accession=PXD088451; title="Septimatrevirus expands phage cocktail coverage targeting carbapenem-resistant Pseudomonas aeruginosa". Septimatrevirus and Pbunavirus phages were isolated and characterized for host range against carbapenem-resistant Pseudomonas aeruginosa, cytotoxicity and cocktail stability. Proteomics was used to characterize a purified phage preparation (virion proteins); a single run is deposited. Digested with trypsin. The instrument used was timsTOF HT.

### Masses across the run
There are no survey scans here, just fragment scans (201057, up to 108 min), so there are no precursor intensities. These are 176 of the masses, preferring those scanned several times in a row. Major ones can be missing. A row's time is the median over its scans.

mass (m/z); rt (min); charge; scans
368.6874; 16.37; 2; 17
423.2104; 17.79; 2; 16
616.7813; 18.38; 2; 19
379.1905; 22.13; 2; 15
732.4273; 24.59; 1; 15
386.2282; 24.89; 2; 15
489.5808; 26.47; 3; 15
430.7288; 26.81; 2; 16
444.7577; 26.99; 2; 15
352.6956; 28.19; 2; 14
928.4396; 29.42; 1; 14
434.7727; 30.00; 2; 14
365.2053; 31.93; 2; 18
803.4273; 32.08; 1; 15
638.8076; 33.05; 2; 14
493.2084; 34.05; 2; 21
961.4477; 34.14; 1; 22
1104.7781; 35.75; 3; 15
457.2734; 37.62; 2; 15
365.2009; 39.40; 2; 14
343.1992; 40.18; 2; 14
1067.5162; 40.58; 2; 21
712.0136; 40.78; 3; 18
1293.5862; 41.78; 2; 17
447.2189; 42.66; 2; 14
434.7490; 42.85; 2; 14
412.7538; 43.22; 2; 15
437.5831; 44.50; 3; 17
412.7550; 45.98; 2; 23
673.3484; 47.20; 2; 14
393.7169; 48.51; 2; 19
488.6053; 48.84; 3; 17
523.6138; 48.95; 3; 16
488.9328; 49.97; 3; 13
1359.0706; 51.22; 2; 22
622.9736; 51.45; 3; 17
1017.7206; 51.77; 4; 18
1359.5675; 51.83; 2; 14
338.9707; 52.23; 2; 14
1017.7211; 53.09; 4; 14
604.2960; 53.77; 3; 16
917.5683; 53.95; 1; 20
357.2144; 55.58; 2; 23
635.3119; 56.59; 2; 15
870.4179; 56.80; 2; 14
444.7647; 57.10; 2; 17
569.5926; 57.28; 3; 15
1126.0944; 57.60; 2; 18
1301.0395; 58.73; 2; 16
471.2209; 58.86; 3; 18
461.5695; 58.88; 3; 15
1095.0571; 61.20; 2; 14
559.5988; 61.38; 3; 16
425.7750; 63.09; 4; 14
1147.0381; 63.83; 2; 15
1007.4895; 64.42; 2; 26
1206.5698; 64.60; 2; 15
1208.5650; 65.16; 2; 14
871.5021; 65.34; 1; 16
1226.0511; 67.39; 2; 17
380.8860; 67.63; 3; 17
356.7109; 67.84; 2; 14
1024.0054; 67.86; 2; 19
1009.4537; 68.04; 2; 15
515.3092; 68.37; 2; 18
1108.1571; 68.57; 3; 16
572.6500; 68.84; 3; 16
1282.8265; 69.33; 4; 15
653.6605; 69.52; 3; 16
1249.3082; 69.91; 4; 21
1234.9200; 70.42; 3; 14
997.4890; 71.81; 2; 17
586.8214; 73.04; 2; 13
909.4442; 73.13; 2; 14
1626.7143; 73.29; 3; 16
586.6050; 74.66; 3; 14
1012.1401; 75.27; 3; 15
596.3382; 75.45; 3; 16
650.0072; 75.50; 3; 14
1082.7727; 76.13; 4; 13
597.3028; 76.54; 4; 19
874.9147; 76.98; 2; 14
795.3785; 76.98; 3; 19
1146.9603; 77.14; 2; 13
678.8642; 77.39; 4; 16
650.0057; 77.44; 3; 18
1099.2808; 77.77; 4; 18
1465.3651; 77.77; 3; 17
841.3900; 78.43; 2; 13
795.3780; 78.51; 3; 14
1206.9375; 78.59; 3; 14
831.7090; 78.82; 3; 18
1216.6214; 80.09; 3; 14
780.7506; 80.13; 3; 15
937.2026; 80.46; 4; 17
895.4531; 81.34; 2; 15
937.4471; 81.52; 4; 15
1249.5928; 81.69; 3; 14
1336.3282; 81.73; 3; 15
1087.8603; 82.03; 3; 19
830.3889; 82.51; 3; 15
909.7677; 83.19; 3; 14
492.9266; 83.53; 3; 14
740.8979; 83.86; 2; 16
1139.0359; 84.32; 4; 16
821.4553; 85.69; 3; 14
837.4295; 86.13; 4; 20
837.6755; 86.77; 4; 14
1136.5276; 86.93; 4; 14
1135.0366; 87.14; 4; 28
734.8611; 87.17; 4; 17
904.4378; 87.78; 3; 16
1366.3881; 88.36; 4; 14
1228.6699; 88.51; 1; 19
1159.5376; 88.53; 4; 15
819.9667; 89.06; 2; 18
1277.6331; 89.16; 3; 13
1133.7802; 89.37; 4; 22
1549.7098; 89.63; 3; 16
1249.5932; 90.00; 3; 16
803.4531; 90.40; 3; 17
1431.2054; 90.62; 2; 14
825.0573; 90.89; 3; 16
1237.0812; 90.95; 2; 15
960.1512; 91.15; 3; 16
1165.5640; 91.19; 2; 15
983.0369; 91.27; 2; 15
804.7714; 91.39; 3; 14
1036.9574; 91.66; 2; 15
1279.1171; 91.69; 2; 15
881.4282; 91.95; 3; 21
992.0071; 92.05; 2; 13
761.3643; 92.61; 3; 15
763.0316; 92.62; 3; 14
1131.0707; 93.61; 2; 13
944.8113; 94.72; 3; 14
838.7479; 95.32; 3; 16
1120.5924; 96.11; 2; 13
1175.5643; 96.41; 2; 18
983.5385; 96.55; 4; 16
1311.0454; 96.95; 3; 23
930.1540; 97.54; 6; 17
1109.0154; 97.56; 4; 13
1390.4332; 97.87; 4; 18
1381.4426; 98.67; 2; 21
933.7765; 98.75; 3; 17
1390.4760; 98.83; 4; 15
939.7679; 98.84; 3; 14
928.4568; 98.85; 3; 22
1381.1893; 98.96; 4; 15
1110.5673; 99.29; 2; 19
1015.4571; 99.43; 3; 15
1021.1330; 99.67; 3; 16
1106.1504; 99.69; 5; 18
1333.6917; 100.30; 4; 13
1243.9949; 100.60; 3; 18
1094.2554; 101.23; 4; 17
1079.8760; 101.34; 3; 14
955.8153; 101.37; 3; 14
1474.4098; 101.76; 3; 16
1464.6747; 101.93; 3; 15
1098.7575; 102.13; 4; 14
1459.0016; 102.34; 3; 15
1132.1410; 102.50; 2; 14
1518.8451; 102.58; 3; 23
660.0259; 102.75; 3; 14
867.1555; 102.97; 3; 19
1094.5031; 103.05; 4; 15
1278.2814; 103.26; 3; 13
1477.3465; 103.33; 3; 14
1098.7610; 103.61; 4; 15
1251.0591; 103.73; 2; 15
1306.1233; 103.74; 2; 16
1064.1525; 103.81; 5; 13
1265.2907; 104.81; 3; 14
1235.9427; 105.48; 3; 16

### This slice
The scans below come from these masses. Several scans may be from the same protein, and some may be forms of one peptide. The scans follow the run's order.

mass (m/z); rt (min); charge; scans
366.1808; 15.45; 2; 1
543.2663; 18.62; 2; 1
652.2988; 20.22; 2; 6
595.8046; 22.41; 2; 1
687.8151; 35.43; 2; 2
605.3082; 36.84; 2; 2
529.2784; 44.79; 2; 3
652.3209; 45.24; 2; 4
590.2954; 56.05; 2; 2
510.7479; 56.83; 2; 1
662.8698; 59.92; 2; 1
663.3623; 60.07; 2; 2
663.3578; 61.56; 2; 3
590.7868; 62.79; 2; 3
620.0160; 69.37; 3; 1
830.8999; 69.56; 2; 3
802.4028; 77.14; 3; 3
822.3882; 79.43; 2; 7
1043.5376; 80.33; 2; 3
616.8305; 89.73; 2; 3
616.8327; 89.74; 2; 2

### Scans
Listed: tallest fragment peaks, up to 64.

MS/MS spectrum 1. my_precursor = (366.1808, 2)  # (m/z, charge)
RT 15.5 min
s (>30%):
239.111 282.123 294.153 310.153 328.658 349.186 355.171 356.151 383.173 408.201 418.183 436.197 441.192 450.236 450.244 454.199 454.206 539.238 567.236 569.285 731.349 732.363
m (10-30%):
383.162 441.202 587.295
Hits:
1. GSHTAMK (good)
Labelled peaks:
- y3, 349.19
- y4, 450.24
- y5, 587.30
- y5 2+, 294.15
- b3, 282.12
- b4, 383.16
- b5, 454.21
- y5-H2O, 569.29
- y6-H2O 2+, 328.66
- b5-H2O, 436.20
- b6-H2O, 567.24
- a4, 355.17
- precursor, 731.35
- int HT, 239.11
- int HTA, 310.15
- int HTAM, 441.19

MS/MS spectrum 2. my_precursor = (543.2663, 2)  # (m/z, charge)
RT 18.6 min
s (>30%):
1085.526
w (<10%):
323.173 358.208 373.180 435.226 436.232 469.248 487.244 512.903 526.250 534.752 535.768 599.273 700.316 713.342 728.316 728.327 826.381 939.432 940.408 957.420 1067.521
Hits:
1. SERPEEPNK (firm)
Labelled peaks:
- y3, 358.21
- y4, 487.24
- y6, 713.34
- y7 2+, 435.23
- b3, 373.18
- b5, 599.27
- b6, 728.32
- precursor-NH3 2+, 534.75

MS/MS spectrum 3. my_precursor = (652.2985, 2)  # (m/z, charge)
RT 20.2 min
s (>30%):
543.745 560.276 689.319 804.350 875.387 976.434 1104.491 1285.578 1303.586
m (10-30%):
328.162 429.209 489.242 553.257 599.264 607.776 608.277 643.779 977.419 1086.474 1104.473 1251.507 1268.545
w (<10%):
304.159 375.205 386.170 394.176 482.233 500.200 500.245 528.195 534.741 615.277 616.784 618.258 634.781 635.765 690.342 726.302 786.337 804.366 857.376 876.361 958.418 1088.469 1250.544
Hits:
1. AQQTADEANERA (firm)
Labelled peaks:
- y3, 375.21
- y4, 489.24
- y5, 560.28
- y6, 689.32
- y7, 804.35
- y8, 875.39
- y9, 976.43
- y10, 1104.49
- y11 2+, 616.78
- b3, 328.16
- b4, 429.21
- b5, 500.25
- b6, 615.28
- b11 2+, 607.78
- y7-H2O, 786.34
- y8-H2O, 857.38
- y9-H2O, 958.42
- y10-H2O, 1086.47
- y10-H2O 2+, 543.75
- y11-NH3 2+, 608.28
- b5-H2O, 482.23
- b7-H2O, 726.30
- b11-NH3 2+, 599.26
- precursor-NH3 2+, 643.78
- precursor, 1303.59

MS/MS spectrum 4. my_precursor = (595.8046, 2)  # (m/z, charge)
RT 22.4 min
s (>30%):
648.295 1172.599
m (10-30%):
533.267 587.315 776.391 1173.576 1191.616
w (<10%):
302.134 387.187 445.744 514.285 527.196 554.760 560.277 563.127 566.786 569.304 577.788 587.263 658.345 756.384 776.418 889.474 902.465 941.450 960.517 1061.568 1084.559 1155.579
Hits:
1. ETALKN(+0.98)GTAER (firm)
Labelled peaks:
- y5, 533.27
- y6, 648.30
- y7, 776.39
- y8, 889.47
- y9, 960.52
- y10, 1061.57
- b3, 302.13
- b6, 658.35

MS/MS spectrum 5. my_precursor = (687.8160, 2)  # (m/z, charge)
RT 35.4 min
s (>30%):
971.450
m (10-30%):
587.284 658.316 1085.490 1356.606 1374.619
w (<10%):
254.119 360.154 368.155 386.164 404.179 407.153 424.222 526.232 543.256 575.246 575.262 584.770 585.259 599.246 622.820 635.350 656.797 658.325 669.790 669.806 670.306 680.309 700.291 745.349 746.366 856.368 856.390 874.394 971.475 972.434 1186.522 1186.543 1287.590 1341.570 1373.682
Hits:
1. STTNPESAYNYK (firm)
Labelled peaks:
- y3, 424.22
- y4, 587.28
- y5, 658.32
- y6, 745.35
- y7, 874.39
- y8, 971.45
- y9, 1085.49
- y9 2+, 543.26
- y10, 1186.54
- y11, 1287.59
- b4, 404.18
- y7-H2O, 856.39
- y10-H2O 2+, 584.77
- y10-NH3 2+, 585.26
- b4-H2O, 386.16
- b7-NH3, 700.29
- precursor, 1374.62

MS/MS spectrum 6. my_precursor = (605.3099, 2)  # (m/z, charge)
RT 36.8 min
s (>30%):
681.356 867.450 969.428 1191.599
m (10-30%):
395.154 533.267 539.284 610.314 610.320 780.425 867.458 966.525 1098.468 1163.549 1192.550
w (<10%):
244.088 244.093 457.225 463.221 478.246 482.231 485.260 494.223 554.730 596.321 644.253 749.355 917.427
Hits:
1. QDVSVAATYQK (firm)
Labelled peaks:
- y4, 539.28
- y5, 610.32
- y6, 681.36
- y7, 780.43
- y8, 867.46
- y9, 966.53
- b2, 244.09
Probably co-isolated: IEGYTDSVGDR/2 at m/z 606.28, with b4 463.22, y5 533.27, y9 969.43, y10 1098.47

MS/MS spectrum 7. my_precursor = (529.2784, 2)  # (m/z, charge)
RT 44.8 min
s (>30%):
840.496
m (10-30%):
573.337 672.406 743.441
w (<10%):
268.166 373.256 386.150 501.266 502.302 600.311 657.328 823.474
Hits:
1. GC(+57.02)PAVAEVVR (firm)
Labelled peaks:
- y3, 373.26
- y4, 502.30
- y5, 573.34
- y6, 672.41
- y7, 743.44
- y8, 840.50
- b4, 386.15
- y8-NH3, 823.47
- int PAV, 268.17

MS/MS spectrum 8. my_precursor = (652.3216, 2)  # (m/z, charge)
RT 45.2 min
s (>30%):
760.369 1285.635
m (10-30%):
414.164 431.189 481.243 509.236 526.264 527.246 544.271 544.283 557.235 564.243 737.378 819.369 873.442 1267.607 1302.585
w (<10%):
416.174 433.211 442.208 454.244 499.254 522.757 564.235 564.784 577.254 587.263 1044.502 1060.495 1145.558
Hits:
1. TGTGNLPVMNDGK (firm)
Labelled peaks:
- y4, 433.21
- y5, 564.24
- y7, 760.37
- y8, 873.44
- y10, 1044.50
- y10 2+, 522.76
- y11, 1145.56
- b5, 431.19
- b6, 544.27
- y4-NH3, 416.17
- b5-NH3, 414.16
- b6-H2O, 526.26
- b6-NH3, 527.25
- int PVMN, 442.21
- int PVMND, 557.24

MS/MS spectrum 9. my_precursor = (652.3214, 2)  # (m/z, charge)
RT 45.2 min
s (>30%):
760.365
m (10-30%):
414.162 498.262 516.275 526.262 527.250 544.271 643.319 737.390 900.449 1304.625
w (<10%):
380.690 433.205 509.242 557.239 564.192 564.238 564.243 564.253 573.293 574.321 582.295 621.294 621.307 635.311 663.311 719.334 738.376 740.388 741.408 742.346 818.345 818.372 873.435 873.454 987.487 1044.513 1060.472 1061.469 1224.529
Same precursor as scan 8 and at about the same time. Shared peaks include scan 8's b6, y4, y5, y7, y8 and y10.
Hits:
1. TGTGNLPVMNDGK (firm)
Labelled peaks:
- y4, 433.21
- y5, 564.24
- y6, 663.31
- y7, 760.37
- y7 2+, 380.69
- y8, 873.45
- y9, 987.49
- y10, 1044.51
- y11 2+, 573.29
- b6, 544.27
- b8, 740.39
- y7-H2O, 742.35
- b5-NH3, 414.16
- b6-H2O, 526.26
- b6-NH3, 527.25
- a6, 516.28
- precursor-H2O 2+, 643.32
- int PVMND, 557.24

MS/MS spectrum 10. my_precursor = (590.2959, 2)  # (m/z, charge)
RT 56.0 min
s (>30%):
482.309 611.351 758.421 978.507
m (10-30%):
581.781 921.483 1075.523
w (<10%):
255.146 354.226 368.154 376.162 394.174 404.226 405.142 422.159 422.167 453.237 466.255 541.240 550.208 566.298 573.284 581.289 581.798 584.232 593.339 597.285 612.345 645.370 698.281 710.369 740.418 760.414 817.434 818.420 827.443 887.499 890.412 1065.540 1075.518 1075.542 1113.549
Hits:
1. NSGYFEPLPR (firm)
Labelled peaks:
- y4, 482.31
- y5, 611.35
- y6, 758.42
- y7, 921.48
- y8, 978.51
- y9, 1065.54
- b4, 422.17
- b6, 698.28
- y2-NH3, 255.15
- y5-H2O, 593.34
- b4-NH3, 405.14
- b8-H2O, 890.41
- a4, 394.17
- precursor-H2O 2+, 581.29
- precursor-NH3 2+, 581.78

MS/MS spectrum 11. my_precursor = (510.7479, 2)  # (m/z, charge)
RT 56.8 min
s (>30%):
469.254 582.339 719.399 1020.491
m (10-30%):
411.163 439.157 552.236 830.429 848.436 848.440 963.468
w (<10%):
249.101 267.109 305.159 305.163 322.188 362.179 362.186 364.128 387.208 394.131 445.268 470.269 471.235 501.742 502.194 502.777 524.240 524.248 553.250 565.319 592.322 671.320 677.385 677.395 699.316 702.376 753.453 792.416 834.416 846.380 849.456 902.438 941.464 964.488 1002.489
Hits:
1. GDEHLFFR (firm)
Labelled peaks:
- y2, 322.19
- y3, 469.25
- y4, 582.34
- y5, 719.40
- y6, 848.44
- y7, 963.47
- b4, 439.16
- b5, 552.24
- b6, 699.32
- b7, 846.38
- y2-NH3, 305.16
- y4-NH3, 565.32
- y5-NH3, 702.38
- y6-H2O, 830.43
- a4, 411.16
- a5, 524.25
- precursor-H2O 2+, 501.74
- precursor, 1020.49
- int EH, 267.11

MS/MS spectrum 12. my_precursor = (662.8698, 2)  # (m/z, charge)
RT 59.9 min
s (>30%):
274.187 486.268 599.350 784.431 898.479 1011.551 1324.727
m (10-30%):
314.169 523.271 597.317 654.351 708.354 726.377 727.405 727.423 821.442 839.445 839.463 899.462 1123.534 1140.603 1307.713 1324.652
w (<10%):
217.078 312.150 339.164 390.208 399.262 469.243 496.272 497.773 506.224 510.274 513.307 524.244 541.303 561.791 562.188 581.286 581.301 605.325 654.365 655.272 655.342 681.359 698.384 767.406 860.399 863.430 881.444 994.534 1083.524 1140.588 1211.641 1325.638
Hits:
1. LAELNGQLPDVR (firm)
Labelled peaks:
- y2, 274.19
- y4, 486.27
- y5, 599.35
- y6, 727.41
- y7, 784.43
- y8, 898.48
- y9, 1011.55
- y10, 1140.60
- y11, 1211.64
- b3, 314.17
- b5, 541.30
- b7, 726.38
- b8, 839.46
- y4-NH3, 469.24
- y7-NH3, 767.41
- y8-NH3, 881.44
- y9-NH3, 994.53
- y9-NH3 2+, 497.77
- y10-H2O 2+, 561.79
- y11-H2O 2+, 597.32
- b6-NH3, 581.29
- b8-H2O, 821.44
- a7, 698.38
- precursor-NH3 2+, 654.35
- precursor, 1324.73

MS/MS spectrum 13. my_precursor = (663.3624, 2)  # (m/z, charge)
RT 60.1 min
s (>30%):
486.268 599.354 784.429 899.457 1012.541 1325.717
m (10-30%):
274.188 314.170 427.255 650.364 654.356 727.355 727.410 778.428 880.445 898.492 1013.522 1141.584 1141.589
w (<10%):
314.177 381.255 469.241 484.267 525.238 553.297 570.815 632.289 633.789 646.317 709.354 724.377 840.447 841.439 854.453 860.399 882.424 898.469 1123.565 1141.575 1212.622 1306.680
Relative to scan 12, this peptide measures about 0.99 Da heavier. Recurring here: scan 12's b3, y2, y4, y5, y6 and y7. Moved by the same mass: that scan's b7 to 727.36, b8 to 840.45, y8 to 899.46, y9 to 1012.54, y10 to 1141.58.
Hits:
1. LAELN(+0.98)GQLPDVR (firm)
Labelled peaks:
- y2, 274.19
- y4, 486.27
- y5, 599.35
- y6, 727.41
- y7, 784.43
- y8, 899.46
- y9, 1012.54
- y10, 1141.58
- y11, 1212.62
- b3, 314.17
- b4, 427.26
- b7, 727.36
- b8, 840.45
- y4-NH3, 469.24
- y8-NH3, 882.42
- y10-H2O, 1123.57
- b7-H2O, 709.35
- precursor-H2O 2+, 654.36

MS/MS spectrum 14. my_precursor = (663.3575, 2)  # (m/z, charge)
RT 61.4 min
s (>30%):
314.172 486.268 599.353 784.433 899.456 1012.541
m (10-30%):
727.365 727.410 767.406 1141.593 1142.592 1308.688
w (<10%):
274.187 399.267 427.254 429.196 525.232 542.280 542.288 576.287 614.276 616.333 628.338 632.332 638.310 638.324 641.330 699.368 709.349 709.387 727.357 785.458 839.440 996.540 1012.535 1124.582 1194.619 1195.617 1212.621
The same precursor as scan 13. The peaks in common include that scan's y4, y5, y6, y7, y8, y9, y10 and y11.
Hits:
1. LAELN(+0.98)GQLPDVR (firm)
Labelled peaks:
- y2, 274.19
- y4, 486.27
- y5, 599.35
- y6, 727.41
- y7, 784.43
- y8, 899.46
- y9, 1012.54
- y10, 1141.59
- y11, 1212.62
- b3, 314.17
- b4, 427.25
- b5, 542.28
- b7, 727.37
- y6-H2O, 709.39
- y7-NH3, 767.41
- y11-H2O, 1194.62
- b7-H2O, 709.35
- a7, 699.37
- int AELN(+0.98), 429.20
- y10 iso1, 1142.59
- y11-H2O iso1, 1195.62

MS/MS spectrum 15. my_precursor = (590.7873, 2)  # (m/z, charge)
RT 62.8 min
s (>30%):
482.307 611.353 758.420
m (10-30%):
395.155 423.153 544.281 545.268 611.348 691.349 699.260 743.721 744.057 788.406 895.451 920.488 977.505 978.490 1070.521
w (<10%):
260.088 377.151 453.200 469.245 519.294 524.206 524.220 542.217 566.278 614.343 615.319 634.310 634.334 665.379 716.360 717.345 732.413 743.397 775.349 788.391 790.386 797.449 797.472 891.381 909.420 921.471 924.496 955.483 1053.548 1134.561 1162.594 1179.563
Compared with scan 10, the neutral mass is about 0.98 Da heavier. Shared peaks include that scan's y4, y5, y6, y7 and y8. Shifted by that mass: that scan's b4 to 423.15, b6 to 699.26.
Hits:
1. N(+0.98)SGYFEPLPR (firm)
Labelled peaks:
- y4, 482.31
- y5, 611.35
- y6, 758.42
- y7, 921.47
- y8, 978.49
- b3, 260.09
- b4, 423.15
- b6, 699.26
- b8-H2O, 891.38
- a4, 395.16

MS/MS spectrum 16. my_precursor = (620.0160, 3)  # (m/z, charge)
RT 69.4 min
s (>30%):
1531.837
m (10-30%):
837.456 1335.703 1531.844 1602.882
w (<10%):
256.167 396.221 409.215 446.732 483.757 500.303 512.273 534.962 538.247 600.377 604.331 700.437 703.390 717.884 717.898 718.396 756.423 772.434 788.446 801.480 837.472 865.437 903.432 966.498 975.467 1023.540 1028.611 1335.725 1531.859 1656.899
Hits:
1. ALAAPVQALGHGGDALLGAR (firm)
Labelled peaks:
- y6, 600.38
- y8, 772.43
- y10, 966.50
- y10 2+, 483.76
- y11, 1023.54
- y11 2+, 512.27
- y13 2+, 604.33
- y14, 1335.70
- y15 2+, 717.90
- y16, 1531.84
- y17, 1602.88
- y17 3+, 534.96
- y18 2+, 837.46
- b3, 256.17
- y18-NH3, 1656.90
- y15 2+ iso1, 718.40

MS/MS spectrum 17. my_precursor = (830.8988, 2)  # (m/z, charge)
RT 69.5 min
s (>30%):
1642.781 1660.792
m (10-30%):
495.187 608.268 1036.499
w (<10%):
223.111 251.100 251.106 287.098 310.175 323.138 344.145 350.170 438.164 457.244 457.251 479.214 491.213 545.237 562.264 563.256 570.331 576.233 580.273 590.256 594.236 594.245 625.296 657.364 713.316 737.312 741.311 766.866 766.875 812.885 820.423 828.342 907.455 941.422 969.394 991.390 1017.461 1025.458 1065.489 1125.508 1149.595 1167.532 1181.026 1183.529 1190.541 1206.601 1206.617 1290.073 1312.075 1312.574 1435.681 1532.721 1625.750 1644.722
Hits:
1. QPNDGIESYSLFYK (firm)
Labelled peaks:
- y2, 310.18
- y3, 457.24
- y4, 570.33
- y5, 657.36
- y6, 820.42
- y7, 907.46
- y8, 1036.50
- y9, 1149.60
- y10, 1206.60
- y12, 1435.68
- y13, 1532.72
- y13 2+, 766.87
- b6, 625.30
- b3-NH3, 323.14
- b4-NH3, 438.16
- b5-NH3, 495.19
- b6-NH3, 608.27
- b7-NH3, 737.31
- precursor, 1660.79
- int NDG, 287.10

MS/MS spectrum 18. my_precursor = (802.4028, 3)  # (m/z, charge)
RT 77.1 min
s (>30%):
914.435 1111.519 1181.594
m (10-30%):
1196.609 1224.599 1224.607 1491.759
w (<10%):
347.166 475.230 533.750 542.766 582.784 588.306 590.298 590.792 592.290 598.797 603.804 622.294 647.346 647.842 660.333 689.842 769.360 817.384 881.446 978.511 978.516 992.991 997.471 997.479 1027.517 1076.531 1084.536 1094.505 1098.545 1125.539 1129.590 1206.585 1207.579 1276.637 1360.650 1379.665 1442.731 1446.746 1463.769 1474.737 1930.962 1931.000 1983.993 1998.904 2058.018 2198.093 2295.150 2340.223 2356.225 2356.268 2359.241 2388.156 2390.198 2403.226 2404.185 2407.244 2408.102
Hits:
1. AGQHEVFIDNLPGLPDNLQGDR (firm)
Labelled peaks:
- y3, 347.17
- y4, 475.23
- y5, 588.31
- y7, 817.38
- y8, 914.44
- y9, 1027.52
- y10, 1084.54
- y10 2+, 542.77
- y11, 1181.59
- y12 2+, 647.84
- b6, 622.29
- b7, 769.36
- b9, 997.47
- b10, 1111.52
- b11, 1224.60
- b13 2+, 689.84
- b14, 1491.76
- b18, 1930.96
- y11-NH3 2+, 582.78
- b10-NH3, 1094.51
- b11-H2O, 1206.59
- b11-NH3, 1207.58
- b11-H2O 2+, 603.80
- b13-H2O, 1360.65
- b14-NH3, 1474.74
- a11, 1196.61
- a14, 1463.77

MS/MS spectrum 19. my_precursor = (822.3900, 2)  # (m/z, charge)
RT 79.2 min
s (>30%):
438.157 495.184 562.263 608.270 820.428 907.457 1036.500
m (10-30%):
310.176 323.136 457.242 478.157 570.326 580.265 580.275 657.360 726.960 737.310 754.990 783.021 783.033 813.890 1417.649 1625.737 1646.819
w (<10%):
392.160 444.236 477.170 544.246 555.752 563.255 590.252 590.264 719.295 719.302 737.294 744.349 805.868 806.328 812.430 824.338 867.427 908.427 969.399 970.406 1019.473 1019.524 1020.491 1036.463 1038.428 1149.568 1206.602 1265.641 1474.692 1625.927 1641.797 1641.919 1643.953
Against scan 17, this peptide measures about 17.02 Da lighter. Recurring here: that scan's y2, y3, y4, y5, y6, y7, y8 and y10. Shifted by that mass: that scan's b6 to 608.27.
Hits:
1. (-17.03)-QPNDGIESYSLFYK (firm)
Labelled peaks:
- y2, 310.18
- y3, 457.24
- y4, 570.33
- y5, 657.36
- y6, 820.43
- y7, 907.46
- y8, 1036.50
- y9, 1149.57
- y10, 1206.60
- b3, 323.14
- b4, 438.16
- b5, 495.18
- b6, 608.27
- b7, 737.31
- b8, 824.34
- y8-NH3, 1019.47
- y12-H2O, 1417.65
- b5-H2O, 477.17
- b5-NH3, 478.16
- b6-H2O, 590.25
- b7-H2O, 719.30
- b8-H2O, 806.33
- b9-H2O, 969.40
- a6, 580.28

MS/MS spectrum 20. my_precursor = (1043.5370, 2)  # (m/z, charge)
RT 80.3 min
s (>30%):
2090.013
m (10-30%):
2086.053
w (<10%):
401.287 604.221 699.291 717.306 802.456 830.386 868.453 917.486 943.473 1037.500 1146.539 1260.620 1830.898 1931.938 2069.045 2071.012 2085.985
Hits:
1. IDIQQGNVVTQDMIDQLR (speculative)
Labelled peaks:
- b8, 868.45
- precursor, 2086.05

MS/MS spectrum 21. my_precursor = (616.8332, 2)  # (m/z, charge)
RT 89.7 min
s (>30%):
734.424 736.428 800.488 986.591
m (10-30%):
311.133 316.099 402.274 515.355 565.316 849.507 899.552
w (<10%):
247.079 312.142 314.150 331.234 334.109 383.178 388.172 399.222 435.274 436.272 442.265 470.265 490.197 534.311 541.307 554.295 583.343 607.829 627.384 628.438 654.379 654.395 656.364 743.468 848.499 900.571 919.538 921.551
Hits:
1. DMSVGDLLALAK (firm)
Labelled peaks:
- y3, 331.23
- y4, 402.27
- y5, 515.36
- y6, 628.44
- y7, 743.47
- y8, 800.49
- y9, 899.55
- y10, 986.59
- b2, 247.08
- b3, 334.11
- b5, 490.20
- b3-H2O, 316.10
- precursor-H2O 2+, 607.83
- int GDLL, 399.22

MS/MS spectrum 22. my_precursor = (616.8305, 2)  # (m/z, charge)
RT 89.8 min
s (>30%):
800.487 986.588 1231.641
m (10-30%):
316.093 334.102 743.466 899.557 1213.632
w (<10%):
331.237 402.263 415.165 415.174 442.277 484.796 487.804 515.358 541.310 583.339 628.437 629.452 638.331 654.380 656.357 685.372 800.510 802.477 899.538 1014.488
The same precursor as scan 21 and at about the same time. The peaks in common include scan 21's b3, y3, y5, y6, y7, y8, y9 and y10.
Hits:
1. DMSVGDLLALAK (firm)
Labelled peaks:
- y3, 331.24
- y5, 515.36
- y6, 628.44
- y7, 743.47
- y8, 800.49
- y9, 899.56
- y10, 986.59
- b3, 334.10
- y10-H2O 2+, 484.80
- b3-H2O, 316.09
- b4-H2O, 415.17

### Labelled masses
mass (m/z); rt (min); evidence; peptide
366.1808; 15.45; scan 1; GSHTAMK
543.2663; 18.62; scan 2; SERPEEPNK
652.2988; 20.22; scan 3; AQQTADEANERA
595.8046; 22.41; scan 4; ETALKN(+0.98)GTAER
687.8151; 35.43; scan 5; STTNPESAYNYK
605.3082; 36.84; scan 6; QDVSVAATYQK
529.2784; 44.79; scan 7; GC(+57.02)PAVAEVVR
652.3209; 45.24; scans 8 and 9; TGTGNLPVMNDGK
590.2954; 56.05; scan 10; NSGYFEPLPR
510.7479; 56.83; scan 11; GDEHLFFR
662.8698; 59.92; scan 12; LAELNGQLPDVR
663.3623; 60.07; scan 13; LAELN(+0.98)GQLPDVR
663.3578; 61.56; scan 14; LAELN(+0.98)GQLPDVR
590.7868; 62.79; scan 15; N(+0.98)SGYFEPLPR
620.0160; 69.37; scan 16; ALAAPVQALGHGGDALLGAR
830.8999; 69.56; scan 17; QPNDGIESYSLFYK
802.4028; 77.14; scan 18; AGQHEVFIDNLPGLPDNLQGDR
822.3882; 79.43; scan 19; (-17.03)-QPNDGIESYSLFYK
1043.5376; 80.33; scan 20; IDIQQGNVVTQDMIDQLR (only a guess)
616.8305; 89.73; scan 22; DMSVGDLLALAK
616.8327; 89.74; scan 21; DMSVGDLLALAK